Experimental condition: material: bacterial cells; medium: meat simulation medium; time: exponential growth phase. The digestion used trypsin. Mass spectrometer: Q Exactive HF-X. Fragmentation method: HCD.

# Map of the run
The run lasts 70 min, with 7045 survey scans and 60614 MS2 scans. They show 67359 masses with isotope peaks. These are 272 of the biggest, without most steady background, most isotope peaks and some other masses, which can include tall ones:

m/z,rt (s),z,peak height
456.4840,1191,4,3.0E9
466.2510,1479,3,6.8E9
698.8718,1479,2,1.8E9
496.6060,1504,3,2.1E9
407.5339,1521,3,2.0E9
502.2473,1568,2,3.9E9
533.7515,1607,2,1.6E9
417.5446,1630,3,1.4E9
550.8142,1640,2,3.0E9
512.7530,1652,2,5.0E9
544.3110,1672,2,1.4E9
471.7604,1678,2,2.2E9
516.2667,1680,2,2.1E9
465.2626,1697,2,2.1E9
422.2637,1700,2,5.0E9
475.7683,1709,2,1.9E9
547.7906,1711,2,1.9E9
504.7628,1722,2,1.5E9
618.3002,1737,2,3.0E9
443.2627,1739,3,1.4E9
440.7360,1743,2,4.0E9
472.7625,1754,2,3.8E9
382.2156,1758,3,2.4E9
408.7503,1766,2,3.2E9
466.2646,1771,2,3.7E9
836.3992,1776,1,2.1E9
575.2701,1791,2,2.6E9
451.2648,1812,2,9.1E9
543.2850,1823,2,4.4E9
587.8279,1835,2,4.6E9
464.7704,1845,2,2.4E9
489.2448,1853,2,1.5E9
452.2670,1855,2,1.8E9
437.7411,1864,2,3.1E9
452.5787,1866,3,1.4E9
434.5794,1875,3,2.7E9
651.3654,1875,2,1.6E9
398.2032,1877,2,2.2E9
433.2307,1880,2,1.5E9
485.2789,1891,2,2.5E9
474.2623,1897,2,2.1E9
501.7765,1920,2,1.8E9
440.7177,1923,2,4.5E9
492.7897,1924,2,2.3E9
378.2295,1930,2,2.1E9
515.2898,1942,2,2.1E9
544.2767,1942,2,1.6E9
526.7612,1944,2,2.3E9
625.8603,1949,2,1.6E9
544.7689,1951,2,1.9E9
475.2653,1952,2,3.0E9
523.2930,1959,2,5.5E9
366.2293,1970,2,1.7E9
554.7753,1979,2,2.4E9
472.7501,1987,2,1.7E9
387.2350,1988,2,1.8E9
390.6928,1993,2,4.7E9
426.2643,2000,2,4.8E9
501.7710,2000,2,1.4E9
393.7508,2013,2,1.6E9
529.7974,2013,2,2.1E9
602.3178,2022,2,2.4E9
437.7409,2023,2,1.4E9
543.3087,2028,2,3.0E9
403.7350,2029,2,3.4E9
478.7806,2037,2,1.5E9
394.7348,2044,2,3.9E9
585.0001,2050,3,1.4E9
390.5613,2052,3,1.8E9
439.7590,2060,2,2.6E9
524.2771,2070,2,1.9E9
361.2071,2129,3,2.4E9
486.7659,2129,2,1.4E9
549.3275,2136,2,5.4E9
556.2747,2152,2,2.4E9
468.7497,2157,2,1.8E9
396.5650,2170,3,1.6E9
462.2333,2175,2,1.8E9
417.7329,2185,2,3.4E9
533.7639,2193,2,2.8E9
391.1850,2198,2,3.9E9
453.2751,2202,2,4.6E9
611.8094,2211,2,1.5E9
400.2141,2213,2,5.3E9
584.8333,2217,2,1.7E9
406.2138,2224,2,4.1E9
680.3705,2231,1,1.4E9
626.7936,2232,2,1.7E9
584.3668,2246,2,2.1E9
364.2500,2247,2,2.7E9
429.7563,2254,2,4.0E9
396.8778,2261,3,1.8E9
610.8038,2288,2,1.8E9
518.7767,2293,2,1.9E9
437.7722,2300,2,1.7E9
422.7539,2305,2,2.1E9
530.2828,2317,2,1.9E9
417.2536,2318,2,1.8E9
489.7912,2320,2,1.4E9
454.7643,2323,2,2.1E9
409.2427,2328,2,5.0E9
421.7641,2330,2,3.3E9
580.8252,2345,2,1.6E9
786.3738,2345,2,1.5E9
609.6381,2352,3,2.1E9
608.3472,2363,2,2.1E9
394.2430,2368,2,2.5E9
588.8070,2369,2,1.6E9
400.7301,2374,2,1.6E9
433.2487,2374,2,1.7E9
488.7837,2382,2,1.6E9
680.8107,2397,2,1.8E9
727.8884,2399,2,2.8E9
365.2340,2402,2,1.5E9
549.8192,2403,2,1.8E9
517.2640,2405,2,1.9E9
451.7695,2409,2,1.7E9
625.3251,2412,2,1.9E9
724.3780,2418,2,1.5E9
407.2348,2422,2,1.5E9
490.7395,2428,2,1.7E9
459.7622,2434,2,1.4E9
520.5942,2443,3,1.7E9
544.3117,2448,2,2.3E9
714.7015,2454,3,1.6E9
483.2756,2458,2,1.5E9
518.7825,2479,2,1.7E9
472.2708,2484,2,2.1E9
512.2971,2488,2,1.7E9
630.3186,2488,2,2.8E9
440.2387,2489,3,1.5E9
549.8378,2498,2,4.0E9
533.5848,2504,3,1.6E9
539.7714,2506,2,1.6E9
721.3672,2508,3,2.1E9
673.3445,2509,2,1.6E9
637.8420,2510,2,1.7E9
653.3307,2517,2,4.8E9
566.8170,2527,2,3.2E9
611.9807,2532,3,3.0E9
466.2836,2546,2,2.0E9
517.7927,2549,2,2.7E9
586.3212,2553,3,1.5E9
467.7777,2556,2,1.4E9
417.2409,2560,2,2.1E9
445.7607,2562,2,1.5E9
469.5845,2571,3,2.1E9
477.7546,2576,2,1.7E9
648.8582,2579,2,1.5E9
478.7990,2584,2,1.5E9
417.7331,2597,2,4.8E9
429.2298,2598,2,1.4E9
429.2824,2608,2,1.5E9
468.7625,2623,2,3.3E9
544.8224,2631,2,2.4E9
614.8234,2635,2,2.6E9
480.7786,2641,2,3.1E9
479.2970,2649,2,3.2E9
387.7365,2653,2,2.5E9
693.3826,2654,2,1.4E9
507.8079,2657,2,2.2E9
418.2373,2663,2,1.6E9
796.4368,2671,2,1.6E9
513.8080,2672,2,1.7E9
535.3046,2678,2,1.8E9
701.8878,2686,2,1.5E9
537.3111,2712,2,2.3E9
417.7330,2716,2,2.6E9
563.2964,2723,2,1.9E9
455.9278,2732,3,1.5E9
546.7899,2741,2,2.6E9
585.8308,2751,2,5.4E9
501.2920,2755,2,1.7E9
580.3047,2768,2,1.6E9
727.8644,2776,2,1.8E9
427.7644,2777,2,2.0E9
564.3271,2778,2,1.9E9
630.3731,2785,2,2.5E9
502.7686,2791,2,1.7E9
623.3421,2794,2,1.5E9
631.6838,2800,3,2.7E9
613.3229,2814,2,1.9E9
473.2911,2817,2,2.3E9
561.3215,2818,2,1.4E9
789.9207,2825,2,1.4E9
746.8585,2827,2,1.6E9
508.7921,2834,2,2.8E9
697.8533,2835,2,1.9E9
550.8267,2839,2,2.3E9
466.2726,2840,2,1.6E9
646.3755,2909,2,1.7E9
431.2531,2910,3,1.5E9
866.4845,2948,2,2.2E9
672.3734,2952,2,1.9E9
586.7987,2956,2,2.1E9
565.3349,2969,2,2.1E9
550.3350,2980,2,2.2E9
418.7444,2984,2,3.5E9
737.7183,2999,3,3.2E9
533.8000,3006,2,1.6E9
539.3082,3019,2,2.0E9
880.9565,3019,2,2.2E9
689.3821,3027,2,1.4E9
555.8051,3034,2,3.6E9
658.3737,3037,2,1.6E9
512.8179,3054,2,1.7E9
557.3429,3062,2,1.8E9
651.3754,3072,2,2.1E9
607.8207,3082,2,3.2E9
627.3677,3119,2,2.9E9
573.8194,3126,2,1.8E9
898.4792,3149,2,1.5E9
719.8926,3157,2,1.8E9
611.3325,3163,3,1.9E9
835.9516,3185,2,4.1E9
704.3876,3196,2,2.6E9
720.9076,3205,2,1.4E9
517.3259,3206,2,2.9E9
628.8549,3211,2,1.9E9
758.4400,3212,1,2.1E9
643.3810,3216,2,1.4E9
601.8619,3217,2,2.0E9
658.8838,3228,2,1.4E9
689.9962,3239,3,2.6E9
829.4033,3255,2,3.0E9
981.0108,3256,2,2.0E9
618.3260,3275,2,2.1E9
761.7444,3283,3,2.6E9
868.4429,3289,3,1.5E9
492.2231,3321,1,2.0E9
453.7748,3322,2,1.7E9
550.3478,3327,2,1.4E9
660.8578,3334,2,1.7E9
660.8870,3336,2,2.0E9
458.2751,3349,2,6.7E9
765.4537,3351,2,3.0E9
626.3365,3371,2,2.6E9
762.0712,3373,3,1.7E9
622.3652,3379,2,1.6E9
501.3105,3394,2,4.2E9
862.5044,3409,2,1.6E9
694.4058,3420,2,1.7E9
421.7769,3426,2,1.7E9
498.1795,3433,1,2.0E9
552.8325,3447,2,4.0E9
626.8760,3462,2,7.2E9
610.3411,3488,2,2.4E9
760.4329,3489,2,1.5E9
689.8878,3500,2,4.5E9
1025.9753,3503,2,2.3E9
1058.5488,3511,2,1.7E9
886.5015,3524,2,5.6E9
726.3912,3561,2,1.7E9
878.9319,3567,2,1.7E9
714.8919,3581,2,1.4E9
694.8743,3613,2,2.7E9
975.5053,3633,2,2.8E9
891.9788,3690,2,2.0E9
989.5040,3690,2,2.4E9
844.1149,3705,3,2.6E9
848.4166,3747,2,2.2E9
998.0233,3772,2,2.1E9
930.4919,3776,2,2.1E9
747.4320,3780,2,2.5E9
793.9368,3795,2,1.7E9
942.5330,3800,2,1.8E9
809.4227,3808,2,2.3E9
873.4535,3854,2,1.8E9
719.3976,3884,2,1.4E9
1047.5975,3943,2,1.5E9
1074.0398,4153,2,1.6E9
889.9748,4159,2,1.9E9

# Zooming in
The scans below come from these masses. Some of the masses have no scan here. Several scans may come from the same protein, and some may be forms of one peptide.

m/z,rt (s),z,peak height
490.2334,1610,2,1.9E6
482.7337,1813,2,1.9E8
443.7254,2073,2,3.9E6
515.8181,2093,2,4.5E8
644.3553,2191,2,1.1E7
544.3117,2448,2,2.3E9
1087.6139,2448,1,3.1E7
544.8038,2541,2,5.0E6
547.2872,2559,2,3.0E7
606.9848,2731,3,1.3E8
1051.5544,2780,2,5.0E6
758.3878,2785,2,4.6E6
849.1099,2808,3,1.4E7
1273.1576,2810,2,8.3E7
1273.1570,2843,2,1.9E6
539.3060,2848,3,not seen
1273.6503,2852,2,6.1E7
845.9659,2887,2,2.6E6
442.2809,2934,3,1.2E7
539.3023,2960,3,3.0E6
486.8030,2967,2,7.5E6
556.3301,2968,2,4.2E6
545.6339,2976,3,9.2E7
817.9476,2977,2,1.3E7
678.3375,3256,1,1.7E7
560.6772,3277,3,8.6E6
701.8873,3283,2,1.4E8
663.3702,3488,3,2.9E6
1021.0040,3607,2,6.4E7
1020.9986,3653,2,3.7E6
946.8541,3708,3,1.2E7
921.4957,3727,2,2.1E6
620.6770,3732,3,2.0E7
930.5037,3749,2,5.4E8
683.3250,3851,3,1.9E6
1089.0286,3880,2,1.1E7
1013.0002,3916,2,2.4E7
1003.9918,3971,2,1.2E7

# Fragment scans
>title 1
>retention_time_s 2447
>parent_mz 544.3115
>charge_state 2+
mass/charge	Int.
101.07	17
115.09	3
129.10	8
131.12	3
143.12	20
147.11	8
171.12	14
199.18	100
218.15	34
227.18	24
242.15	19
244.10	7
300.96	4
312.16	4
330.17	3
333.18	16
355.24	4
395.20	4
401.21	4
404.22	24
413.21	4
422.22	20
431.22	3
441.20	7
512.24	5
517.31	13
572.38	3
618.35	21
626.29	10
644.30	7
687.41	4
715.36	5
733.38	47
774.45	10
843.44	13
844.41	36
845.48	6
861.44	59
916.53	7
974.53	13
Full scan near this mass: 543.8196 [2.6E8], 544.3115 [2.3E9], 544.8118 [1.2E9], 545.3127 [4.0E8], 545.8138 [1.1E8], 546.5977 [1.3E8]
Matches:
1. LLQDTLADAK (99%)
Protein: Phosphoglycerate kinase (pgk, A0A9Q3SV66)
Assignments:
imm(Q): 101.07
y1-18: 129.10
y1: 147.11
a2: 199.18
y2: 218.15
b2: 227.18
int LQ: 242.15
int QD: 244.10
int DTL-18: 312.16
int DTL: 330.17
y3: 333.18
b3: 355.24
int DTLA: 401.21
y4: 404.22
y8-18(2+): 422.22
y8(2+): 431.22
y5: 517.31
y6: 618.35
y7: 733.38
y8-18: 843.44
y8-17: 844.41
y8: 861.44
y9: 974.53

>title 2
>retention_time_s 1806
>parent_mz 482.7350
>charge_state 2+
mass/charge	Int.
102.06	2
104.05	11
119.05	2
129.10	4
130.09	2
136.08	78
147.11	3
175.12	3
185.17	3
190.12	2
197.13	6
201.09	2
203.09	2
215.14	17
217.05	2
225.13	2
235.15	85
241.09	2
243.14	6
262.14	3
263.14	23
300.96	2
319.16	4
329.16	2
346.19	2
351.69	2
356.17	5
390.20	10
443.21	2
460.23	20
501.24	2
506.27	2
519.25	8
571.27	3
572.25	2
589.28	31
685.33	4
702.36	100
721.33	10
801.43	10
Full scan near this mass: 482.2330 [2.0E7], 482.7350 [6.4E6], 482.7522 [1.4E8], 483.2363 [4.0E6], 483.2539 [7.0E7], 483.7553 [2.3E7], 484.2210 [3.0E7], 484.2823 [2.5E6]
Matches:
1. ELMAEAGDK as its M+1 isotope (98%)
Protein: Phosphoglycerate kinase (pgk, A0A9Q3SV66)
Assignments:
a1: 102.06
imm(M): 104.05
y1-18: 129.10
y1-17: 130.09
y1: 147.11
a2: 215.14
b2-18: 225.13
b2: 243.14
y2: 262.14
y3: 319.16
a3: 346.19
b3-18: 356.17
y4: 390.20
y5-18: 501.24
y5: 519.25
y7: 721.33

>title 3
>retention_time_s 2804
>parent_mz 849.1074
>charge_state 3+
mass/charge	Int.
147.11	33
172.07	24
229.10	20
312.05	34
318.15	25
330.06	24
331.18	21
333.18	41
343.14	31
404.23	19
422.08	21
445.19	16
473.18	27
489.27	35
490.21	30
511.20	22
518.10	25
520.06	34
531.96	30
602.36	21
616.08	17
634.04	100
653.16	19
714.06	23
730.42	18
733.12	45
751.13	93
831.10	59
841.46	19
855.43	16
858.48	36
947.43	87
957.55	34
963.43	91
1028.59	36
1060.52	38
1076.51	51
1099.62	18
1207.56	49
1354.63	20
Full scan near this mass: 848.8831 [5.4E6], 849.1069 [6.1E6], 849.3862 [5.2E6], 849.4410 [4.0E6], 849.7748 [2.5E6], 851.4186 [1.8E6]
Matches:
1. VTENGGTTIVGGGDSTAAVQQLGVADK (90%)
Protein: Phosphoglycerate kinase (pgk, A0A9Q3SV66)
Assignments:
y1: 147.11
y3: 333.18
y5: 489.27
y6: 602.36
y7: 730.42
y8-17: 841.46
b9-18: 855.43
y8: 858.48
y9: 957.55
y10: 1028.59
y11: 1099.62
Apparently also in the isolation window: NGGNFM(+15.99)IGGDDAQAWK (2+, m/z 848.88): b2 172.07, b3 229.10, b4 343.14, y3 404.23, b5 490.21, y9 947.43, y10 1060.52, y11 1207.56, y12 1354.63

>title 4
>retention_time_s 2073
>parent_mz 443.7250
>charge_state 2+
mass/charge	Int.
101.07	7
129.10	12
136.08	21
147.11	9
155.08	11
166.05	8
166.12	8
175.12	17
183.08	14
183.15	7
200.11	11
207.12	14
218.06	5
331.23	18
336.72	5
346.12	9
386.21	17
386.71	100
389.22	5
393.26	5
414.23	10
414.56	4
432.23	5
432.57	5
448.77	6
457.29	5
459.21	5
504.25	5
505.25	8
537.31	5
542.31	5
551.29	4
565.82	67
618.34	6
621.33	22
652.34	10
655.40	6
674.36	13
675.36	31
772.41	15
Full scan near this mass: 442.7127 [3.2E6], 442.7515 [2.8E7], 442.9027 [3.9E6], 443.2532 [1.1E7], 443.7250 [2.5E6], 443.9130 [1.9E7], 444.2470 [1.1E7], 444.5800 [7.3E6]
Matches:
1. AYTFDAAK (55%)
2. none of these (45%)
Protein: Phosphoglycerate kinase (pgk, A0A9Q3SV66), if the peptide is right
Assignments:
imm(Y): 136.08
y1: 147.11
a2: 207.12
y4-18: 386.21
y5: 551.29
y6: 652.34

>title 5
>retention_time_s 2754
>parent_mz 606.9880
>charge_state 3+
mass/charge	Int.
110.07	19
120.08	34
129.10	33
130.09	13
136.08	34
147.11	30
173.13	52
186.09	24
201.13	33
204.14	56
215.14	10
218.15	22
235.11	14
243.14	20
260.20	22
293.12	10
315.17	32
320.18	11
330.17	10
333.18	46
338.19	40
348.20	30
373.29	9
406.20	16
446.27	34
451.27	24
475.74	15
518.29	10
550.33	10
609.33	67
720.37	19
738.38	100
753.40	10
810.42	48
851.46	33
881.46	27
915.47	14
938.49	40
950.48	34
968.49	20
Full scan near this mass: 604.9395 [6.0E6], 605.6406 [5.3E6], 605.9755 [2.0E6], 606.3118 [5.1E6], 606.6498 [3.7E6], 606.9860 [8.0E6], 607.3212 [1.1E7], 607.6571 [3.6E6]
Matches:
1. LSHISTGGGASLEYLEGK (99%)
Protein: Phosphoglycerate kinase (pgk, A0A9Q3SV66)
Assignments:
imm(H): 110.07
y1-18: 129.10
y1-17: 130.09
imm(Y): 136.08
y1: 147.11
a2: 173.13
int GGA: 186.09
b2: 201.13
y2: 204.14
int LE-28: 215.14
int LE: 243.14
int EY: 293.12
y3-18: 315.17
int SLE: 330.17
y3: 333.18
b3: 338.19
int LEY: 406.20
y4: 446.27
b4: 451.27
b11-18(2+): 475.74
y5: 609.33
y6-18: 720.37
y6: 738.38
b8: 753.40
b9: 810.42
y7: 851.46
b10: 881.46
y8: 938.49
b11-18: 950.48
b11: 968.49

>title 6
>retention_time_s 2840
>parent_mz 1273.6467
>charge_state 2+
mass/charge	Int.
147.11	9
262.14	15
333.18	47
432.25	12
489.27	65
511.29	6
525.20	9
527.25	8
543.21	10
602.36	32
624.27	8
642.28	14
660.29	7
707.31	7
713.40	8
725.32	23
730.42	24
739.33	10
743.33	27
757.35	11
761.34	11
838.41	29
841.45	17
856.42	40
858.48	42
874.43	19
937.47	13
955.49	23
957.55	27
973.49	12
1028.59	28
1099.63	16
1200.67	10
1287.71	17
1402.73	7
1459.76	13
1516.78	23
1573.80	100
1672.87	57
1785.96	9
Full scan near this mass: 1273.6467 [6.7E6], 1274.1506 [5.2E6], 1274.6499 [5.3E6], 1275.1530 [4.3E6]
Relative to scan 3, this peptide measures about 0.98 Da heavier. Shared peaks include that scan's y3, y5, y6, y7, y8, y9, y10 and y11.
Matches:
1. VTEN(+0.98)GGTTIVGGGDSTAAVQQLGVADK (90%)
Protein: Phosphoglycerate kinase (pgk, A0A9Q3SV66)
Assignments:
y1: 147.11
y2: 262.14
y3: 333.18
y4: 432.25
y5: 489.27
y6: 602.36
b7-18: 642.28
b7: 660.29
y7-17: 713.40
y7: 730.42
b8-18: 743.33
b8: 761.34
y8-17: 841.45
b9-18: 856.42
y8: 858.48
b9: 874.43
b10-18: 955.49
y9: 957.55
b10: 973.49
y10: 1028.59
y11: 1099.63
y12: 1200.67
y13: 1287.71
y14: 1402.73
y15: 1459.76
y16: 1516.78
y17: 1573.80
y18: 1672.87
y19: 1785.96

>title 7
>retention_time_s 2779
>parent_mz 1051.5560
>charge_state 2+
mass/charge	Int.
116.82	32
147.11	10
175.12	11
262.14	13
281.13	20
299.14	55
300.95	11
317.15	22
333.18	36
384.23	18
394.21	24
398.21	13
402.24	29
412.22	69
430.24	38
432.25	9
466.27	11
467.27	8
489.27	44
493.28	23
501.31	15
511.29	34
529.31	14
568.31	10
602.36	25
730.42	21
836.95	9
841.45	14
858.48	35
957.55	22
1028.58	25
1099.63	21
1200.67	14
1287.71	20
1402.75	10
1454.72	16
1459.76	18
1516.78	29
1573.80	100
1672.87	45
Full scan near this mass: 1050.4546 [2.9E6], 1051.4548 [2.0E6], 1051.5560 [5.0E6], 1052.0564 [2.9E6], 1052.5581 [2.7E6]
Compared with scan 3, this peptide measures about 443.20 Da lighter. Shared peaks include that scan's y3, y5, y6, y7, y8, y9, y10 and y11.
Matches:
1. GGTTIVGGGDSTAAVQQLGVADK (99%)
Protein: Phosphoglycerate kinase (pgk, A0A9Q3SV66)
Assignments:
y1: 147.11
y2: 262.14
b4-18: 299.14
b4: 317.15
y3: 333.18
a5: 402.24
b5-18: 412.22
b5: 430.24
y4: 432.25
y5: 489.27
a6: 501.31
b6-18: 511.29
b6: 529.31
b7-18: 568.31
y6: 602.36
y7: 730.42
y8-17: 841.45
y8: 858.48
y9: 957.55
y10: 1028.58
y11: 1099.63
y12: 1200.67
y13: 1287.71
y14: 1402.75
y15: 1459.76
y16: 1516.78
y17: 1573.80
y18: 1672.87

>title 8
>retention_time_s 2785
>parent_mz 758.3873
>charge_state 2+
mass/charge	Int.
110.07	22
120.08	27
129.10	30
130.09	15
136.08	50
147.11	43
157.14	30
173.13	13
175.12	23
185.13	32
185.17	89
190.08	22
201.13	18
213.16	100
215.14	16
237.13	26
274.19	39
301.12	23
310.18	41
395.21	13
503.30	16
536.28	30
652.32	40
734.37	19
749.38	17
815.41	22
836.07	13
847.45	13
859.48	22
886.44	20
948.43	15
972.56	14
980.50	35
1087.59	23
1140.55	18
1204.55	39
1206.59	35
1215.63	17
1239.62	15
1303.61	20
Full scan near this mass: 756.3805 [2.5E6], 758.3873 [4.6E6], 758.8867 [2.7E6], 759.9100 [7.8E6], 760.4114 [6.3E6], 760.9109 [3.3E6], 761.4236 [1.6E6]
Matches:
1. VIVGGGM(+15.99)AYTFDAAK (90%)
Protein: Phosphoglycerate kinase (pgk, A0A9Q3SV66)
Assignments:
imm(F): 120.08
y1-18: 129.10
y1-17: 130.09
imm(Y): 136.08
y1: 147.11
a2: 185.17
y2-17: 201.13
b2: 213.16
precursor-18(2+): 749.38
y7: 815.41
y8: 886.44
y12-64: 1140.55
y12: 1204.55
y13-64: 1239.62
y13: 1303.61

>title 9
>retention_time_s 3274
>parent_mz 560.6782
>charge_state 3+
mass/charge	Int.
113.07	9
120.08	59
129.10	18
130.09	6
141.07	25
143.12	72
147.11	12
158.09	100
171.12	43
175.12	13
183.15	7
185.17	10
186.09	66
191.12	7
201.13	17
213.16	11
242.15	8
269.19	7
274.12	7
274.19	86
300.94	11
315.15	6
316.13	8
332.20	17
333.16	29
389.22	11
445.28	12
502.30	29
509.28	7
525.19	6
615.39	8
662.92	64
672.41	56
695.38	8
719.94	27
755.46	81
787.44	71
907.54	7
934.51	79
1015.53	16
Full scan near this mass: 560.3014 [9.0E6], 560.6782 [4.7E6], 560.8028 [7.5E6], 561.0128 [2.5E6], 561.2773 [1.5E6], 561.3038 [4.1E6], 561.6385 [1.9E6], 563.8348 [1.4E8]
Matches:
1. AVANPVRPFVAIIGGAK (90%)
Protein: Phosphoglycerate kinase (pgk, A0A9Q3SV66)
Assignments:
imm(F): 120.08
y1-18: 129.10
y1-17: 130.09
a2: 143.12
y1: 147.11
int AN-28: 158.09
b2: 171.12
int AN: 186.09
y2-17: 201.13
b3: 242.15
y4: 332.20
y5: 445.28
y13(2+): 662.92
y14(2+): 719.94
y15(2+): 755.46

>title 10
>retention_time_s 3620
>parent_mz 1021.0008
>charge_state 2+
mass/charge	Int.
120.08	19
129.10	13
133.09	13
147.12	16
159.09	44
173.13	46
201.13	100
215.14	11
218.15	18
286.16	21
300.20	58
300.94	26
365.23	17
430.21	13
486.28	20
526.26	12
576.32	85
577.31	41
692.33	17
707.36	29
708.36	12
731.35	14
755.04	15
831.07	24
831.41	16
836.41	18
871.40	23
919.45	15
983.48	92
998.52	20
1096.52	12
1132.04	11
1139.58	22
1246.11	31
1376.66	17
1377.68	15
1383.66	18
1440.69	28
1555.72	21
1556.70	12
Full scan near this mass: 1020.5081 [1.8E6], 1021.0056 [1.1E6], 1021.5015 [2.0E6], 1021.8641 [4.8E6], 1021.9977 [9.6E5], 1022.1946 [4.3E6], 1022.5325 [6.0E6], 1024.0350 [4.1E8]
Matches:
1. TVVWN(+0.98)GPM(+15.99)GVFEMPNFAK (95%)
Protein: Phosphoglycerate kinase (pgk, A0A9Q3SV66)
Assignments:
imm(F): 120.08
y1-18: 129.10
y1: 147.12
imm(W): 159.09
a2: 173.13
b2: 201.13
y2: 218.15
int VW: 286.16
b3: 300.20
y3: 365.23
int PNFA: 430.21
b4: 486.28
y5: 576.32
y12(2+): 692.33
y6: 707.36
y7: 836.41
y15(2+): 871.40
y8: 983.48
y10: 1139.58
y12: 1383.66
y13: 1440.69
y14: 1555.72

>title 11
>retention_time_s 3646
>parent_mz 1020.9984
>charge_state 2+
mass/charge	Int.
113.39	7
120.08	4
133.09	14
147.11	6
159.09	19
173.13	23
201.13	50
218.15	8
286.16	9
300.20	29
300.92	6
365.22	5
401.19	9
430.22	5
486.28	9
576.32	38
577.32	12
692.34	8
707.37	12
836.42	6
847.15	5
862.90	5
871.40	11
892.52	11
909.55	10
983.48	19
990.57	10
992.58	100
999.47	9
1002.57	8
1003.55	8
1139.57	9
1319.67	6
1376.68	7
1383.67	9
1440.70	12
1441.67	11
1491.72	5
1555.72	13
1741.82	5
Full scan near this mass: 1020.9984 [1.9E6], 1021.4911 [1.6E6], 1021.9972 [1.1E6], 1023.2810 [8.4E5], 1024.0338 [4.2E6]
The same precursor as scan 10 and at about the same time. The peaks in common include scan 10's y7, y8, y10, y12, y12(2+), y13, y14 and y15(2+).
Matches:
1. TVVWN(+0.98)GPM(+15.99)GVFEMPNFAK (98%)
Protein: Phosphoglycerate kinase (pgk, A0A9Q3SV66)
Assignments:
imm(F): 120.08
y1: 147.11
imm(W): 159.09
a2: 173.13
b2: 201.13
y2: 218.15
int VW: 286.16
b3: 300.20
y3: 365.22
int VWN(+0.98): 401.19
int PNFA: 430.22
b4: 486.28
y5: 576.32
y12(2+): 692.34
y6: 707.37
y7: 836.42
y15(2+): 871.40
y8: 983.48
y10: 1139.57
y12-64: 1319.67
y13-64: 1376.68
y12: 1383.67
y13: 1440.70
y14-64: 1491.72
y14: 1555.72

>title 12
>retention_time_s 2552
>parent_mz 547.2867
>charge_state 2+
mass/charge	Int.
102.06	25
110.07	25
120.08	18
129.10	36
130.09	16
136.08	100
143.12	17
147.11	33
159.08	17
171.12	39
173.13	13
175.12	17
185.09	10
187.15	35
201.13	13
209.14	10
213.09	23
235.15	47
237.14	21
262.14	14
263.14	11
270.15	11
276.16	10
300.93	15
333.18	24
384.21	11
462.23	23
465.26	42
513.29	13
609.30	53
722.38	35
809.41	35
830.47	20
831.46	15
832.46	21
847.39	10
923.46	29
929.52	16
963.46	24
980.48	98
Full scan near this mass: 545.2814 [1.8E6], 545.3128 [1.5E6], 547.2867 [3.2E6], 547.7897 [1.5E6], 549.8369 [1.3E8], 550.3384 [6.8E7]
Matches:
1. IGNSLFEADK (99%)
Protein: Phosphoglycerate kinase (pgk, A0A9Q3SV66)
Assignments:
imm(E): 102.06
imm(F): 120.08
y1-18: 129.10
y1-17: 130.09
a2: 143.12
y1: 147.11
b2: 171.12
int SL-28: 173.13
int SL: 201.13
y2: 262.14
y3: 333.18
y4: 462.23
y5: 609.30
y6: 722.38
y7: 809.41
y8: 923.46
y9-17: 963.46
y9: 980.48

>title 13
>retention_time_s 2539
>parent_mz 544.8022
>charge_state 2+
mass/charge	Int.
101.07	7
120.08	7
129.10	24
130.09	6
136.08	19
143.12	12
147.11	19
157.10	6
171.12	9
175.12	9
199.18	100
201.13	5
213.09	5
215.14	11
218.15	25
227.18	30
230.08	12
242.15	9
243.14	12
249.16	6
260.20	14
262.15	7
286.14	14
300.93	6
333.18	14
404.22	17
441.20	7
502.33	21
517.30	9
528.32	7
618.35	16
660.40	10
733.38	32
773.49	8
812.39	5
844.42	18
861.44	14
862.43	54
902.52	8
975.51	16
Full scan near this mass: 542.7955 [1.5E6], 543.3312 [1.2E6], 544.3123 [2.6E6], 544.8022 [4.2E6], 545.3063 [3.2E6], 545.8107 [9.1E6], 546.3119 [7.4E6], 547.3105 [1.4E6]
Relative to scan 1, this peptide measures about 0.98 Da heavier. Recurring here: that scan's b2, y1, y2, y3, y4, y5, y6 and y7. Shifted by that mass: scan 1's y8 to 862.43, y9 to 975.51.
Matches:
1. LLQ(+0.98)DTLADAK (99%)
Protein: Phosphoglycerate kinase (pgk, A0A9Q3SV66)
Assignments:
y1-18: 129.10
y1-17: 130.09
y1: 147.11
a2: 199.18
y2-17: 201.13
int TL: 215.14
y2: 218.15
b2: 227.18
int LQ(+0.98): 243.14
y3: 333.18
y4: 404.22
y5: 517.30
y6: 618.35
y7: 733.38
y8-18: 844.42
y8: 862.43
y9: 975.51

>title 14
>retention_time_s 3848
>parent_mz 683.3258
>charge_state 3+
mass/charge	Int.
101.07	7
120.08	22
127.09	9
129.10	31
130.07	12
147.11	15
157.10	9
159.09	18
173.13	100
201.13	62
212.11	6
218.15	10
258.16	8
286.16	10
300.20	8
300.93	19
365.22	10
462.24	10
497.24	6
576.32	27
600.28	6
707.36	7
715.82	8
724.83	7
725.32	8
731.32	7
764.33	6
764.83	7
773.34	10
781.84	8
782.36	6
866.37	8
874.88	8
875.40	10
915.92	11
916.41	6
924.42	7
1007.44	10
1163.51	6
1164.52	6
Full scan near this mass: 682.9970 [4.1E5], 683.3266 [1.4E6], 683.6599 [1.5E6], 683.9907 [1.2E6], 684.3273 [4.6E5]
Relative to scan 10, this peptide measures about 6.97 Da heavier. The peaks in common include that scan's b2, b3, y1, y2, y3, y5 and y6. Shifted by that mass, divided by the ion's charge: that scan's y15(2+) to 874.88.
Matches:
1. TVVWNGPMGVFEMPNFAK, carrying an aluminium ion in place of three protons (+23.958 Da) at an undetermined site (90%)
Protein: Phosphoglycerate kinase (pgk, A0A9Q3SV66)
Assignments:
imm(F): 120.08
y1-18: 129.10
y1: 147.11
int GV: 157.10
imm(W): 159.09
a2: 173.13
b2: 201.13
int PN: 212.11
y2: 218.15
int VW-28: 258.16
int VW: 286.16
b3: 300.20
y3: 365.22
y4-17: 462.24
y5: 576.32
y6: 707.36
y13-18(2+): 715.82
y13(2+): 724.83
y13(2+) isotope: 725.32
y14-17(2+): 773.34
y14(2+): 781.84
y15-17(2+): 866.37
y15(2+): 874.88
y16-17(2+): 915.92
y16(2+): 924.42
y8: 1007.44
y10: 1163.51
y10 isotope: 1164.52

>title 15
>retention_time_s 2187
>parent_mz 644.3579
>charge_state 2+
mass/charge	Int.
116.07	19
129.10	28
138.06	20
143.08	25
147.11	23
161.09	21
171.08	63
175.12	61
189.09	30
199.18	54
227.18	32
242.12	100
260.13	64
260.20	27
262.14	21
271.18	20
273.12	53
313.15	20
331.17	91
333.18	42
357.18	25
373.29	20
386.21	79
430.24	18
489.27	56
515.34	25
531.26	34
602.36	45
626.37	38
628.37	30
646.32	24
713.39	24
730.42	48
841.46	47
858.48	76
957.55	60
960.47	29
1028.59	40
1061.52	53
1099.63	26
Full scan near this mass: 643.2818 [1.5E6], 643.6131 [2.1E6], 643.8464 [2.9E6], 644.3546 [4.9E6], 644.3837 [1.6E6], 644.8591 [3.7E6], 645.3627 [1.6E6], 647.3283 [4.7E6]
Compared with scan 7, this peptide measures about 814.40 Da lighter. Shared peaks include that scan's y3, y5, y6, y7, y8, y9, y10 and y11.
Matches:
1. STAAVQQLGVADK (99%)
Protein: Phosphoglycerate kinase (pgk, A0A9Q3SV66)
Assignments:
y1-18: 129.10
int AA: 143.08
y1: 147.11
a2: 161.09
b2-18: 171.08
b2: 189.09
b3-18: 242.12
b3: 260.13
y2: 262.14
b4-18: 313.15
b4: 331.17
y3: 333.18
b5: 430.24
y5: 489.27
y6: 602.36
y7-17: 713.39
y7: 730.42
y8-17: 841.46
y8: 858.48
y9: 957.55
y10: 1028.59
y11: 1099.63

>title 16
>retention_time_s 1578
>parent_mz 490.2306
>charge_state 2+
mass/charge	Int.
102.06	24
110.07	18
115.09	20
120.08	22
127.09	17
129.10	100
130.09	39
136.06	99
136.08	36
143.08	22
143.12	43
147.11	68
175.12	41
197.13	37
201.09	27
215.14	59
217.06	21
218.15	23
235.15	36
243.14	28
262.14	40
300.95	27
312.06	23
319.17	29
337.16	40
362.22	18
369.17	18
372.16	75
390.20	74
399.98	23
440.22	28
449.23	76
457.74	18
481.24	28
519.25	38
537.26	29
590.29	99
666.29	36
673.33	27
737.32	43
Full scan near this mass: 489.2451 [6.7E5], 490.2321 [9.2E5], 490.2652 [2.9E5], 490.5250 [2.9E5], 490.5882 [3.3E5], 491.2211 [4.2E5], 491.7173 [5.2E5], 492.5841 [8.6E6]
Matches:
1. ELM(+15.99)AEAGDK (99%)
Protein: Phosphoglycerate kinase (pgk, A0A9Q3SV66)
Assignments:
a1: 102.06
y1-18: 129.10
y1-17: 130.09
y1: 147.11
int AE: 201.09
a2: 215.14
b2: 243.14
y2: 262.14
y3: 319.17
y7-64(2+): 337.16
y7(2+): 369.17
b3-18: 372.16
y4: 390.20
y5: 519.25
y6: 590.29
y7-64: 673.33
y7: 737.32

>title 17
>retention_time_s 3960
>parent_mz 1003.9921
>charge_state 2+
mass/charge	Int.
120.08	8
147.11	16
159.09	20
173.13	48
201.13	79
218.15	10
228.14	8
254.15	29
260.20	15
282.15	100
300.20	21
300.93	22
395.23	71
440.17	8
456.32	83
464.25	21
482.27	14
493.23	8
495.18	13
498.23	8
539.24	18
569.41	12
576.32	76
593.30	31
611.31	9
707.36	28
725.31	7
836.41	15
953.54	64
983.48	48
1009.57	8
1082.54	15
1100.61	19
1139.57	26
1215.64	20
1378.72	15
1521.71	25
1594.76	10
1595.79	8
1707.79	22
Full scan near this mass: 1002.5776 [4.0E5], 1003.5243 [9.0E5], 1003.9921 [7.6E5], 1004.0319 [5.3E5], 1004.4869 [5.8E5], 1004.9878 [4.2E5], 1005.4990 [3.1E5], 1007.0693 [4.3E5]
Relative to scan 14, the neutral mass is about 40.99 Da lighter. Shared peaks include that scan's b2, b3, y1, y2, y5 and y6.
Matches:
1. TVVWN(-17.03)GPMGVFEMPNFAK (70%)
2. none of these (30%)
Protein: Phosphoglycerate kinase (pgk, A0A9Q3SV66), if the peptide is right
Assignments:
imm(F): 120.08
y1: 147.11
imm(W): 159.09
a2: 173.13
b2: 201.13
y2: 218.15
b3: 300.20
y5: 576.32
y6: 707.36
y7: 836.41
y8: 983.48
y9: 1082.54
y10: 1139.57
y14: 1521.71
y15: 1707.79

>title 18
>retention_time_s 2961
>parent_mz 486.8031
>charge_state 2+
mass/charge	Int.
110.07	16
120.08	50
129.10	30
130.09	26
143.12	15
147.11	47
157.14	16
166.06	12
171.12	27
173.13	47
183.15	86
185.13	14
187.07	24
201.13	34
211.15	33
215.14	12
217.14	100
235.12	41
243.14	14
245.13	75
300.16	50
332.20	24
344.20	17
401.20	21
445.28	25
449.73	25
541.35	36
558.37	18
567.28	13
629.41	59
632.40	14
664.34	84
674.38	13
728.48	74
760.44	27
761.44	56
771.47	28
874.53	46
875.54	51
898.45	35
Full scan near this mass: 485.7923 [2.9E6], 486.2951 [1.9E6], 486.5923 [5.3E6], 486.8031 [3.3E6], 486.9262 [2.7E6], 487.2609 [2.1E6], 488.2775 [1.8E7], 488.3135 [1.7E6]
Matches:
1. PFVAIIGGAK (99%)
Protein: Phosphoglycerate kinase (pgk, A0A9Q3SV66)
Assignments:
imm(F): 120.08
y1-18: 129.10
y1-17: 130.09
int VA-28: 143.12
y1: 147.11
int AI-28: 157.14
int VA: 171.12
int AI: 185.13
y2-17: 201.13
a2: 217.14
b2: 245.13
b3: 344.20
y5: 445.28
y6: 558.37
y7: 629.41
y8: 728.48
y9: 875.54

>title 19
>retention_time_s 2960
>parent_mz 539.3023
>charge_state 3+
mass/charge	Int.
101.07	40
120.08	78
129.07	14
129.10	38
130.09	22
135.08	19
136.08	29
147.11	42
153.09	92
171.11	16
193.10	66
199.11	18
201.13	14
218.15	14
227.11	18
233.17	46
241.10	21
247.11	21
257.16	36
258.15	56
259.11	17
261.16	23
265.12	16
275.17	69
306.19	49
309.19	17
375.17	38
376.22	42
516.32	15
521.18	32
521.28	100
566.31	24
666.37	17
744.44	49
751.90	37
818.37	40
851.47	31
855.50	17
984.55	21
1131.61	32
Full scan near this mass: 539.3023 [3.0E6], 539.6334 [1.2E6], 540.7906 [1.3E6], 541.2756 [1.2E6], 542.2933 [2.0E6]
Relative to scan 12, this peptide measures about 522.33 Da heavier. Recurring here: scan 12's b2 and y1. Shifted by that mass: scan 12's y3 to 855.50 (y8 here), y4 to 984.55 (y9 here), y5 to 1131.61 (y10 here).
Matches:
1. IGNSLFEAD(-18.01)KVELAK (55%)
2. IGNSLFEADKVE(-18.01)LAK (25%)
3. none of these (20%)
Protein: Phosphoglycerate kinase (pgk, A0A9Q3SV66)
Assignments under the best match:
imm(F): 120.08
y1-18: 129.10
y1-17: 130.09
y1: 147.11
b2: 171.11
y2-17: 201.13
y2: 218.15
int GNS-18: 241.10
a3: 257.16
int GNS: 259.11
y10(2+): 566.31
y12(2+): 666.37
y14(2+): 751.90
y8: 855.50
y9: 984.55
y10: 1131.61

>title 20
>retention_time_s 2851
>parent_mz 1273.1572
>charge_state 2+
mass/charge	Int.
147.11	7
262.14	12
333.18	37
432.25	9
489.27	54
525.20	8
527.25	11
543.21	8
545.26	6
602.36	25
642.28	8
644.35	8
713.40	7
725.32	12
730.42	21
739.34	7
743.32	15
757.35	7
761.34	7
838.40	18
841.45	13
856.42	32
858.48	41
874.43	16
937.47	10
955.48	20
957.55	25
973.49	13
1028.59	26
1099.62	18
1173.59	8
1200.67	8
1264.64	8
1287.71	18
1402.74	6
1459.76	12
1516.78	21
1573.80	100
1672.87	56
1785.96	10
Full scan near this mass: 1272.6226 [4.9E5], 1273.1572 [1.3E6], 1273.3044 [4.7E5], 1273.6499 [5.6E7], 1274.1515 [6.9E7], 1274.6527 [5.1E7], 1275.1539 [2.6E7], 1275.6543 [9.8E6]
The same neutral mass as scan 3, at another charge. Shared peaks include that scan's y3, y5, y6, y7, y8, y9, y10 and y11.
Matches:
1. VTENGGTTIVGGGDSTAAVQQLGVADK (99%)
Protein: Phosphoglycerate kinase (pgk, A0A9Q3SV66)
Assignments:
y1: 147.11
y2: 262.14
y3: 333.18
y4: 432.25
y5: 489.27
y6: 602.36
b7-17: 642.28
y7: 730.42
b8-17: 743.32
y8-17: 841.45
b9-17: 856.42
y8: 858.48
b10-17: 955.48
y9: 957.55
y10: 1028.59
y11: 1099.62
y12: 1200.67
precursor-17(2+): 1264.64
y13: 1287.71
y14: 1402.74
y15: 1459.76
y16: 1516.78
y17: 1573.80
y18: 1672.87
y19: 1785.96

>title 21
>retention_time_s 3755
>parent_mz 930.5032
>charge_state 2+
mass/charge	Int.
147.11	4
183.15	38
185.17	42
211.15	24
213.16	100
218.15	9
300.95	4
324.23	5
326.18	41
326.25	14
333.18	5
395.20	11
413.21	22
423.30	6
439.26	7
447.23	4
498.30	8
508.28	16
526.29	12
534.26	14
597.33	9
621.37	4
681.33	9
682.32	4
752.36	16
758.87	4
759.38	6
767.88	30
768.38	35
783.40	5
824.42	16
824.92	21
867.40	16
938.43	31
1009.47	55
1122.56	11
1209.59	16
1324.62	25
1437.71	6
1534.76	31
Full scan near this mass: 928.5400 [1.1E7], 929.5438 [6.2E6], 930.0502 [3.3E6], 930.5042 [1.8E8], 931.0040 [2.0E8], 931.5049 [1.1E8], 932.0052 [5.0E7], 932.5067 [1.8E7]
Matches:
1. LVLPIDSLAADAFSNDAK (50%)
2. LVLPIDSIAADAFSNDAK (50%)
Protein: Phosphoglycerate kinase (pgk, A0A9Q3SV66)
Assignments under the best match:
y1: 147.11
int LP-28: 183.15
a2: 185.17
int LP: 211.15
b2: 213.16
y2: 218.15
int LPI: 324.23
int PID: 326.18
b3: 326.25
y3: 333.18
int PIDS: 413.21
b4: 423.30
int LPID: 439.26
y4: 447.23
int PIDSL: 526.29
y5: 534.26
int PIDSLA: 597.33
y6: 681.33
y7: 752.36
y15-18(2+): 758.87
y15-18(2+) isotope: 759.38
y15(2+): 767.88
y15(2+) isotope: 768.38
y16(2+): 824.42
y16(2+) isotope: 824.92
y8: 867.40
y9: 938.43
y10: 1009.47
y11: 1122.56
y12: 1209.59
y13: 1324.62
y14: 1437.71
y15: 1534.76

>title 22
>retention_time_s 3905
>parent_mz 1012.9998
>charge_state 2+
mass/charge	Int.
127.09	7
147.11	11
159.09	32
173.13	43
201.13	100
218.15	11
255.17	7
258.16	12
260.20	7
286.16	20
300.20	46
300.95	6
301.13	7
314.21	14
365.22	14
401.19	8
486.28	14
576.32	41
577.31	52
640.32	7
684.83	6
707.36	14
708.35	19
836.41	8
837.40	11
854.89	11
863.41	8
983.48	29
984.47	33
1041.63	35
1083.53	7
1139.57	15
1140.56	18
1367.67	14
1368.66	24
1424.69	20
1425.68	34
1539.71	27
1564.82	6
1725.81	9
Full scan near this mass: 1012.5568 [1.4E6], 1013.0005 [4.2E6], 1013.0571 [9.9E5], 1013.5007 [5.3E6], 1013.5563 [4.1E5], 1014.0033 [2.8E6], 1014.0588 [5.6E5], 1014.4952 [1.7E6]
Relative to scan 11, the neutral mass is about 16.00 Da lighter. Shared peaks include scan 11's b2, b3, b4, y1, y2 and y3. Shifted by that mass, divided by the ion's charge: that scan's y14 to 1539.71, y15(2+) to 863.41.
Matches:
1. TVVWNGPMGVFEMPN(+0.98)FAK (90%)
Protein: Phosphoglycerate kinase (pgk, A0A9Q3SV66)
Assignments:
y1: 147.11
imm(W): 159.09
a2: 173.13
b2: 201.13
y2: 218.15
int VW-28: 258.16
int VW: 286.16
b3: 300.20
int WN: 301.13
y3: 365.22
b4: 486.28
y5: 577.31
b6-17: 640.32
y12(2+): 684.83
y6: 708.35
y7: 837.40
y15-17(2+): 854.89
y15(2+): 863.41
y8: 984.47
y9: 1083.53
y10: 1140.56
y12: 1368.66
y13: 1425.68
y14: 1539.71
y15: 1725.81

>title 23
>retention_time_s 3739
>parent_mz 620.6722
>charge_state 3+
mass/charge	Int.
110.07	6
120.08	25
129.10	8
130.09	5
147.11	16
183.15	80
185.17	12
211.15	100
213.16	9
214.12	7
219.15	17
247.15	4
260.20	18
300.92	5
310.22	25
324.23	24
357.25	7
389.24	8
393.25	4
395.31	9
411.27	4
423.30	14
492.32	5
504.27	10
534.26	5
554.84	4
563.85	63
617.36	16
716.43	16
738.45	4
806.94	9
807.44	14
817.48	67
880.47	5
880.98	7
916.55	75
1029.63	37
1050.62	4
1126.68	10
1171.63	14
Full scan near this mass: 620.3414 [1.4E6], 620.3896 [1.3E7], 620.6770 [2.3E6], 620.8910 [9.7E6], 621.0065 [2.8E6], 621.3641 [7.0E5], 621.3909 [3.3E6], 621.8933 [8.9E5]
Matches:
1. LVLPIDSLAADAFSNDAK (45%)
2. LVLPIDSIAADAFSNDAK (45%)
Protein: Phosphoglycerate kinase (pgk, A0A9Q3SV66)
Assignments under the best match:
imm(F): 120.08
y1-18: 129.10
y1-17: 130.09
y1: 147.11
a2: 185.17
b2: 213.16
b4: 423.30
y5: 534.26
b7: 738.45
Apparently also in the isolation window: LPIVTVLDELK (2+, m/z 620.39): b2 211.15, y2 260.20, b3 324.23, y3 389.24, y4 504.27, y5 617.36, y6 716.43, y7 817.48, y8 916.55, y9 1029.63, y10 1126.68

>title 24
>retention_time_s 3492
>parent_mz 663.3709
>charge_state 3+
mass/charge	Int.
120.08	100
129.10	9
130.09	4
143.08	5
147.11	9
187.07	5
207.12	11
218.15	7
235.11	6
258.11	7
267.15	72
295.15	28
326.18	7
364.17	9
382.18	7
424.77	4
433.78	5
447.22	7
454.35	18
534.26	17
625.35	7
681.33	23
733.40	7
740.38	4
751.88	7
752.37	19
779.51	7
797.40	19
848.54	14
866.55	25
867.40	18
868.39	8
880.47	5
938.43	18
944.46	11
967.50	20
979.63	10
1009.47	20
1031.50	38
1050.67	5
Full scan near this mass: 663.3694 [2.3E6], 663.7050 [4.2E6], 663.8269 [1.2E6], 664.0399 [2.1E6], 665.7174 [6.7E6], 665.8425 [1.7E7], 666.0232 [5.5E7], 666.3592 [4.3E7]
Matches:
1. KLVLPIDSLAADAFSNDAK (50%)
2. KLVLPIDSIAADAFSNDAK (50%)
Protein: Phosphoglycerate kinase (pgk, A0A9Q3SV66)
Assignments under the best match:
imm(F): 120.08
y1-18: 129.10
y1-17: 130.09
int AA: 143.08
y1: 147.11
int AD: 187.07
int FS-28: 207.12
y2: 218.15
int FS: 235.11
int AAD: 258.11
int PID: 326.18
b8-18(2+): 424.77
b8(2+): 433.78
y4: 447.22
b4: 454.35
y5: 534.26
y6: 681.33
y7: 752.37
b7: 779.51
b8-18: 848.54
b8: 866.55
y8: 867.40
y9: 938.43
b9: 979.63
y10: 1009.47
b10: 1050.67

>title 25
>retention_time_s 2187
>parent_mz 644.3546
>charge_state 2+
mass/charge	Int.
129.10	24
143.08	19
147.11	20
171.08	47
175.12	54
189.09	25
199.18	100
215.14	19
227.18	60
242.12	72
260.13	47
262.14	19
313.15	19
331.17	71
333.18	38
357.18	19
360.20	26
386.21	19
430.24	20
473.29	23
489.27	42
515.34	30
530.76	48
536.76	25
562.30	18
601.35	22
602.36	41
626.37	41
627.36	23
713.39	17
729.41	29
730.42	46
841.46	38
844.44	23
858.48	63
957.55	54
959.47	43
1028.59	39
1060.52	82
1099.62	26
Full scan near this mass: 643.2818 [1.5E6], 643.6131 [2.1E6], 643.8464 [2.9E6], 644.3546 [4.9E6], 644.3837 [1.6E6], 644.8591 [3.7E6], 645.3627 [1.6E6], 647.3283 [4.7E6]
The same precursor as scan 15 and at about the same time. Shared peaks include that scan's y3, y5, y6, y7, y8, y9, y10 and y11.
Matches:
1. STAAVQQLGVADK (99%)
Protein: Phosphoglycerate kinase (pgk, A0A9Q3SV66)
Assignments:
y1-18: 129.10
int AA: 143.08
y1: 147.11
b2-18: 171.08
b2: 189.09
b3-18: 242.12
b3: 260.13
y2: 262.14
b4-18: 313.15
b4: 331.17
y3: 333.18
b5: 430.24
y5: 489.27
y6: 602.36
y7-17: 713.39
y7: 730.42
y8-17: 841.46
y8: 858.48
y9: 957.55
y10: 1028.59
y11: 1099.62

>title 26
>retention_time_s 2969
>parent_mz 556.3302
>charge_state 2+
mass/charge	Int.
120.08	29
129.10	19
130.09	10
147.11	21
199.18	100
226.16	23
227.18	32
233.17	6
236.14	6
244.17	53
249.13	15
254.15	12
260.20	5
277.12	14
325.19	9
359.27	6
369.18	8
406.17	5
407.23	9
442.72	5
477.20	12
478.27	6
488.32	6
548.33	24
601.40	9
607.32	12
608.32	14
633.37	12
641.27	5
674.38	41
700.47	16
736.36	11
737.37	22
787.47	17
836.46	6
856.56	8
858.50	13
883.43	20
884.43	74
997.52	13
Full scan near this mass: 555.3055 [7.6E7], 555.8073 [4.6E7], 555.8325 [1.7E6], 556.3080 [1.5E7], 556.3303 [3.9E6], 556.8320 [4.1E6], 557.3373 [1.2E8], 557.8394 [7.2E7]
Matches:
1. GT(-18.01)LAIGEELVK (85%)
2. none of these (15%)
Protein: Phosphoglycerate kinase (pgk, A0A9Q3SV66)
Assignments:
y1-18: 129.10
y1-17: 130.09
y1: 147.11
a3: 226.16
b3-18: 236.14
b3: 254.15
b4: 325.19
y3: 359.27
y4: 488.32
y6: 674.38
y7: 787.47
y8: 858.50

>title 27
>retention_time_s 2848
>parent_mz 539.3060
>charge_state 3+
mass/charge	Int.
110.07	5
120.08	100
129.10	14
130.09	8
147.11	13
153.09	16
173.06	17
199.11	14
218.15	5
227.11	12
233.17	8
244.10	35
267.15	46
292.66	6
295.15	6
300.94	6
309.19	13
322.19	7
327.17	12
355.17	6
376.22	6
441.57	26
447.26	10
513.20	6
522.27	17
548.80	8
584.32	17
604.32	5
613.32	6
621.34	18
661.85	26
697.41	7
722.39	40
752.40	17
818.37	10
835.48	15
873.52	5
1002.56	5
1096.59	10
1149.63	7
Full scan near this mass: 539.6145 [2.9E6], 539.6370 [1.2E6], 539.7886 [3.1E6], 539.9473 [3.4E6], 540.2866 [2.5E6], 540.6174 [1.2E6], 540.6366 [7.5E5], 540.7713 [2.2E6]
Matches:
1. IGNS(-18.01)LFEADKVELAK (35%)
2. none of these (65%)
Protein: Phosphoglycerate kinase (pgk, A0A9Q3SV66), if the peptide is right
Assignments:
imm(F): 120.08
y1-18: 129.10
y1-17: 130.09
y1: 147.11
y2: 218.15
b3-18: 267.15
y8: 873.52
y9: 1002.56
y10: 1149.63

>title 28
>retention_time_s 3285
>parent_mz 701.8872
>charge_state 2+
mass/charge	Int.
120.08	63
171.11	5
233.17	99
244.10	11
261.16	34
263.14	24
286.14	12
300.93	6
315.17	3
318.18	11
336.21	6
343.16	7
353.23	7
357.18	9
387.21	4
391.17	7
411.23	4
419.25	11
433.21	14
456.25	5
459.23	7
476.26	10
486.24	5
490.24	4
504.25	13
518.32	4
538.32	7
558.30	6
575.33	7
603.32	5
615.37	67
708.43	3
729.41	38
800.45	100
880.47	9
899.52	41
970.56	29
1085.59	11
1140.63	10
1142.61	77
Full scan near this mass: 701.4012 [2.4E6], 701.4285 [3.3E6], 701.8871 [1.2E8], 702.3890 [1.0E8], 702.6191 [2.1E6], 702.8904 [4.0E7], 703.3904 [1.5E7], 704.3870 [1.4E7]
Matches:
1. FLGDAVANPVRPF (99%)
Protein: Phosphoglycerate kinase (pgk, A0A9Q3SV66)
Assignments:
imm(F): 120.08
int LG: 171.11
a2: 233.17
int GDA: 244.10
b2: 261.16
y2: 263.14
int LGD: 286.14
b3: 318.18
int GDAV: 343.16
int PVR: 353.23
int LGDA: 357.18
y3: 419.25
b4: 433.21
a5: 476.26
b5-18: 486.24
b5: 504.25
y4: 518.32
a6: 575.33
b6: 603.32
y5: 615.37
y6: 729.41
y7: 800.45
y8: 899.52
y9: 970.56
y10: 1085.59
b11: 1140.63
y11: 1142.61

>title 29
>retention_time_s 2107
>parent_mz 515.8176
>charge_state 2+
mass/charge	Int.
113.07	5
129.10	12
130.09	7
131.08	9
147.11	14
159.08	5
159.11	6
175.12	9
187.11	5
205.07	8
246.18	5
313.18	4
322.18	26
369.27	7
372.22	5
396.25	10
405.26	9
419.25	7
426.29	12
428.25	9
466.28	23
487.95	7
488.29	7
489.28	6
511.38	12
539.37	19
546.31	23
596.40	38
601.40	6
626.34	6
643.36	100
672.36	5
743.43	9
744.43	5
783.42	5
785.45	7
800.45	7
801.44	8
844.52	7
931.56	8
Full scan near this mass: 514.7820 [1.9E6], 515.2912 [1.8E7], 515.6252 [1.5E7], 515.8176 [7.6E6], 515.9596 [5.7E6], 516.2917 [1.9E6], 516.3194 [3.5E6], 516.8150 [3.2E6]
Matches:
1. VSDKIEIVK (99%)
Protein: Phosphoglycerate kinase (pgk, A0A9Q3SV66)
Assignments:
y1-18: 129.10
y1-17: 130.09
y1: 147.11
a2: 159.11
b2: 187.11
y2: 246.18
y8(2+): 466.28
y5: 601.40
b6: 672.36
b7: 785.45
y7: 844.52
y8: 931.56

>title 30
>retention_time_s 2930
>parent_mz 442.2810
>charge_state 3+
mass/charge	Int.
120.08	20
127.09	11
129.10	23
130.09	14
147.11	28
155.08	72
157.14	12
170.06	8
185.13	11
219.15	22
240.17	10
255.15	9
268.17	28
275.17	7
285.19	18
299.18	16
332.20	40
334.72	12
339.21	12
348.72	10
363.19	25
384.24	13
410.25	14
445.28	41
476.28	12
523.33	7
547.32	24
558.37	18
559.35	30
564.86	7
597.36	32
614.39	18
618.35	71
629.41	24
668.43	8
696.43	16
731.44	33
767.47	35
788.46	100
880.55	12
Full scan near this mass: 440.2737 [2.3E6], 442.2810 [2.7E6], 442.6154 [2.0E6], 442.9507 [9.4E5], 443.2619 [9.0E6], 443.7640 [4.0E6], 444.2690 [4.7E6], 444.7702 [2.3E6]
Relative to scan 18, the neutral mass is about 352.23 Da heavier. Shared peaks include that scan's y1, y5, y6 and y7. Shifted by that mass: scan 18's b2 to 597.36 (b5 here), b3 to 696.43 (b6 here).
Matches:
1. PVRPFVAIIGGAK (99%)
Protein: Phosphoglycerate kinase (pgk, A0A9Q3SV66)
Assignments:
imm(F): 120.08
y1-18: 129.10
y1-17: 130.09
y1: 147.11
y3: 275.17
b5(2+): 299.18
y4: 332.20
b6(2+): 348.72
b7(2+): 384.24
y5: 445.28
y6: 558.37
y11(2+): 564.86
b5: 597.36
y12(2+): 614.39
y7: 629.41
a6: 668.43
b6: 696.43
b7: 767.47
b8: 880.55

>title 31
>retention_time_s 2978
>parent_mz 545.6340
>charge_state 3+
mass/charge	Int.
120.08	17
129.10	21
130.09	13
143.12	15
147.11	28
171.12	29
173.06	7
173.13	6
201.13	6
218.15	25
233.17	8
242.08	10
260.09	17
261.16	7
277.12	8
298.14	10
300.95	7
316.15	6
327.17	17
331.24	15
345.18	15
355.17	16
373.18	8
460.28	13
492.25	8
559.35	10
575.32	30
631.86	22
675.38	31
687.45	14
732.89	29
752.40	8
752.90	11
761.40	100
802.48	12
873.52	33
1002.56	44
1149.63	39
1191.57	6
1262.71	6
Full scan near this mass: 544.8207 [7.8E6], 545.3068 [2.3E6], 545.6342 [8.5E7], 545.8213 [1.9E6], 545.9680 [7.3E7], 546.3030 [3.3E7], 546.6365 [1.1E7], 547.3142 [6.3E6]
Matches:
1. IGN(+0.98)SLFEADKVELAK (99%)
Protein: Phosphoglycerate kinase (pgk, A0A9Q3SV66)
Assignments:
imm(F): 120.08
y1-18: 129.10
y1-17: 130.09
a2: 143.12
y1: 147.11
b2: 171.12
int GN(+0.98): 173.06
y2-17: 201.13
y2: 218.15
int LF-28: 233.17
int GN(+0.98)S-18: 242.08
int GN(+0.98)S: 260.09
int LF: 261.16
int FE: 277.12
int N(+0.98)SL-18: 298.14
int N(+0.98)SL: 316.15
y3: 331.24
a4: 345.18
b4-18: 355.17
b4: 373.18
y4: 460.28
y5: 559.35
y10(2+): 575.32
y11(2+): 631.86
y12(2+): 675.38
y6: 687.45
y13(2+): 732.89
y14-18(2+): 752.40
y14-18(2+) isotope: 752.90
y14(2+): 761.40
y7: 802.48
y8: 873.52
y9: 1002.56
y10: 1149.63
y11: 1262.71

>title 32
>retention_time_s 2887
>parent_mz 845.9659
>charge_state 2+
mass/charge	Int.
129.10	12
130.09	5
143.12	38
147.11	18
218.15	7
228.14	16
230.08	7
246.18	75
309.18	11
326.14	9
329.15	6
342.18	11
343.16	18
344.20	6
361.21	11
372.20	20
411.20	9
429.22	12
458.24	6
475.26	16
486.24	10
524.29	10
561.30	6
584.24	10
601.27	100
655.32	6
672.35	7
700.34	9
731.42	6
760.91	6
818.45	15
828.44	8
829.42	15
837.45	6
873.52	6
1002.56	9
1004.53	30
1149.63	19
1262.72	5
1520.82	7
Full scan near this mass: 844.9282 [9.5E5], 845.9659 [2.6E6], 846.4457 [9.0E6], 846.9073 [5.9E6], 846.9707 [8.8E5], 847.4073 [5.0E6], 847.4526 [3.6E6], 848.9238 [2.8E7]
Relative to scan 31, the neutral mass is about 56.04 Da heavier. The peaks in common include that scan's y1, y2, y8, y9, y10 and y11. Shifted by that mass, divided by the ion's charge: that scan's b4 to 429.22, y13(2+) to 760.91 (y14(2+) here).
Matches:
1. (+57.02)-IGNSLFEADKVELAK (85%)
2. none of these (15%)
Protein: Phosphoglycerate kinase (pgk, A0A9Q3SV66)
Assignments:
y1-18: 129.10
y1-17: 130.09
a1: 143.12
y1: 147.11
y2: 218.15
b2: 228.14
b3: 342.18
int GNSL: 372.20
b4-18: 411.20
b4: 429.22
b5-18: 524.29
y14(2+): 760.91
precursor-17(2+): 837.45
y8: 873.52
y9: 1002.56
y10: 1149.63
y11: 1262.72
y14: 1520.82

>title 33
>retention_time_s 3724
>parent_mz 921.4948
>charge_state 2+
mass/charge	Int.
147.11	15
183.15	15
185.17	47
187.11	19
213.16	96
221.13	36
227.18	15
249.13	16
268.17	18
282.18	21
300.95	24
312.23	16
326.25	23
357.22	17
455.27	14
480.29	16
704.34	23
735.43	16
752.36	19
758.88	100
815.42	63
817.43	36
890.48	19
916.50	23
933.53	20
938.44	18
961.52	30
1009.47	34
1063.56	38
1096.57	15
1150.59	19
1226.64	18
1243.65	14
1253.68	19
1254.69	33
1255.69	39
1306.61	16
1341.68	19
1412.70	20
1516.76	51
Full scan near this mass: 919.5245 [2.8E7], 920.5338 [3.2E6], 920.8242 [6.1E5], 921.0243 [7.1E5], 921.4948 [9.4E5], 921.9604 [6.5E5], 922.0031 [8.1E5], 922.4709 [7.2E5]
Matches:
1. LVLPID(-18.01)SLAADAFSNDAK (15%)
2. LVLPID(-18.01)SIAADAFSNDAK (15%)
3. LVLPIDS(-18.01)LAADAFSNDAK (10%)
4. none of these (60%)
Protein: Phosphoglycerate kinase (pgk, A0A9Q3SV66), if the peptide is right
Assignments under the best match:
y1: 147.11
a2: 185.17
b2: 213.16
b3: 326.25
y7: 752.36
y15(2+): 758.88
y16(2+): 815.42
y9: 938.44
y10: 1009.47
y13: 1306.61
y15: 1516.76

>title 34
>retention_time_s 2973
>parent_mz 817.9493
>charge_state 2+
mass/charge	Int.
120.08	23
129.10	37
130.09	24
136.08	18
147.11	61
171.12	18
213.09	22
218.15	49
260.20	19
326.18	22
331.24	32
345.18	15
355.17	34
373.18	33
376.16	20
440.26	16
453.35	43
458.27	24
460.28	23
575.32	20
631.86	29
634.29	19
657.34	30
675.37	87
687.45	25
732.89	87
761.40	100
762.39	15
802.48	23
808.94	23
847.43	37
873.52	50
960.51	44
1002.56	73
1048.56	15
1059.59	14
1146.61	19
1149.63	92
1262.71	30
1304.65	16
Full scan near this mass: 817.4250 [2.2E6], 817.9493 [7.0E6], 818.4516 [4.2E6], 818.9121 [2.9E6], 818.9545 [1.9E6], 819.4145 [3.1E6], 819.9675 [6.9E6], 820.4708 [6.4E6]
Same neutral mass as scan 31, in a different charge state and at about the same time. Recurring here: scan 31's y9, y10, y10(2+), y11, y11(2+), y12(2+), y13(2+) and y14(2+).
Matches:
1. IGN(+0.98)SLFEADKVELAK (99%)
Protein: Phosphoglycerate kinase (pgk, A0A9Q3SV66)
Assignments:
imm(F): 120.08
y1-18: 129.10
y1-17: 130.09
y1: 147.11
b2: 171.12
y2: 218.15
y3: 331.24
a4: 345.18
b4-18: 355.17
b4: 373.18
y4: 460.28
y10(2+): 575.32
y11(2+): 631.86
y12(2+): 675.37
y6: 687.45
y13(2+): 732.89
y14(2+): 761.40
y7: 802.48
precursor-18(2+): 808.94
y8: 873.52
y9: 1002.56
y10: 1149.63
y11: 1262.71
b12: 1304.65

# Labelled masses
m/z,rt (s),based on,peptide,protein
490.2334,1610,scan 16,ELM(+15.99)AEAGDK,pgk
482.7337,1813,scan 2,ELMAEAGDK as its M+1 isotope,pgk
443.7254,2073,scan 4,AYTFDAAK (uncertain),"pgk, if the peptide is right"
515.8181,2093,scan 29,VSDKIEIVK,pgk
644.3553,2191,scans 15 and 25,STAAVQQLGVADK,pgk
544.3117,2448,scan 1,LLQDTLADAK,pgk
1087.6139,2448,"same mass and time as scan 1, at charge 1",LLQDTLADAK,pgk
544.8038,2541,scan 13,LLQ(+0.98)DTLADAK,pgk
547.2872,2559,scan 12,IGNSLFEADK,pgk
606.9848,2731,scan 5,LSHISTGGGASLEYLEGK,pgk
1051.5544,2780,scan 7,GGTTIVGGGDSTAAVQQLGVADK,pgk
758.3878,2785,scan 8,VIVGGGM(+15.99)AYTFDAAK,pgk
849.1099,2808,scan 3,VTENGGTTIVGGGDSTAAVQQLGVADK,pgk
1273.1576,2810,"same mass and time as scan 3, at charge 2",VTENGGTTIVGGGDSTAAVQQLGVADK,pgk
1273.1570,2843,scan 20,VTENGGTTIVGGGDSTAAVQQLGVADK,pgk
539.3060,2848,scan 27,IGNS(-18.01)LFEADKVELAK (only a guess),"pgk, if the peptide is right"
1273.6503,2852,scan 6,VTEN(+0.98)GGTTIVGGGDSTAAVQQLGVADK,pgk
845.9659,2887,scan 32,(+57.02)-IGNSLFEADKVELAK,pgk
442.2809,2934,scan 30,PVRPFVAIIGGAK,pgk
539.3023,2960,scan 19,IGNSLFEAD(-18.01)KVELAK (site uncertain),pgk
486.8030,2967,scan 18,PFVAIIGGAK,pgk
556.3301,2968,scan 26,GT(-18.01)LAIGEELVK,pgk
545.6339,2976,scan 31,IGN(+0.98)SLFEADKVELAK,pgk
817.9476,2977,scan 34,IGN(+0.98)SLFEADKVELAK,pgk
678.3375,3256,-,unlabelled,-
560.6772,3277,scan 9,AVANPVRPFVAIIGGAK,pgk
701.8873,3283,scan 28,FLGDAVANPVRPF,pgk
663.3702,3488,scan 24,KLVLPIDSLAADAFSNDAK (I or L uncertain),pgk
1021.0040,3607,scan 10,TVVWN(+0.98)GPM(+15.99)GVFEMPNFAK,pgk
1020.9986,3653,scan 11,TVVWN(+0.98)GPM(+15.99)GVFEMPNFAK,pgk
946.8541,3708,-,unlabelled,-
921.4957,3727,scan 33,LVLPID(-18.01)SLAADAFSNDAK (only a guess),"pgk, if the peptide is right"
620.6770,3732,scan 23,LVLPIDSLAADAFSNDAK (I or L uncertain),pgk
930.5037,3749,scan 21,LVLPIDSLAADAFSNDAK (I or L uncertain),pgk
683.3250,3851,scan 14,"TVVWNGPMGVFEMPNFAK and an aluminium ion in place of three protons (+23.958 Da), position not fixed by the fragments",pgk
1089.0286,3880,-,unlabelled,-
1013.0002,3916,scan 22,TVVWNGPMGVFEMPN(+0.98)FAK,pgk
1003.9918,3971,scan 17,TVVWN(-17.03)GPMGVFEMPNFAK (uncertain),"pgk, if the peptide is right"

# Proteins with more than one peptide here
- Scans 1, 2, 3, 5, 6, 7, 8, 9, 10, 11, 12, 13, 14, 15, 16, 18, 19, 20, 21, 22, 23, 24, 25, 26, 28, 29, 30, 31, 32 and 34: 18 peptides of Phosphoglycerate kinase (pgk, A0A9Q3SV66). These scans cover residues 188-217, 226-240, 244-285 and 311-394 of its 405 residues. Scans 4, 17, 27 and 33 may belong here too.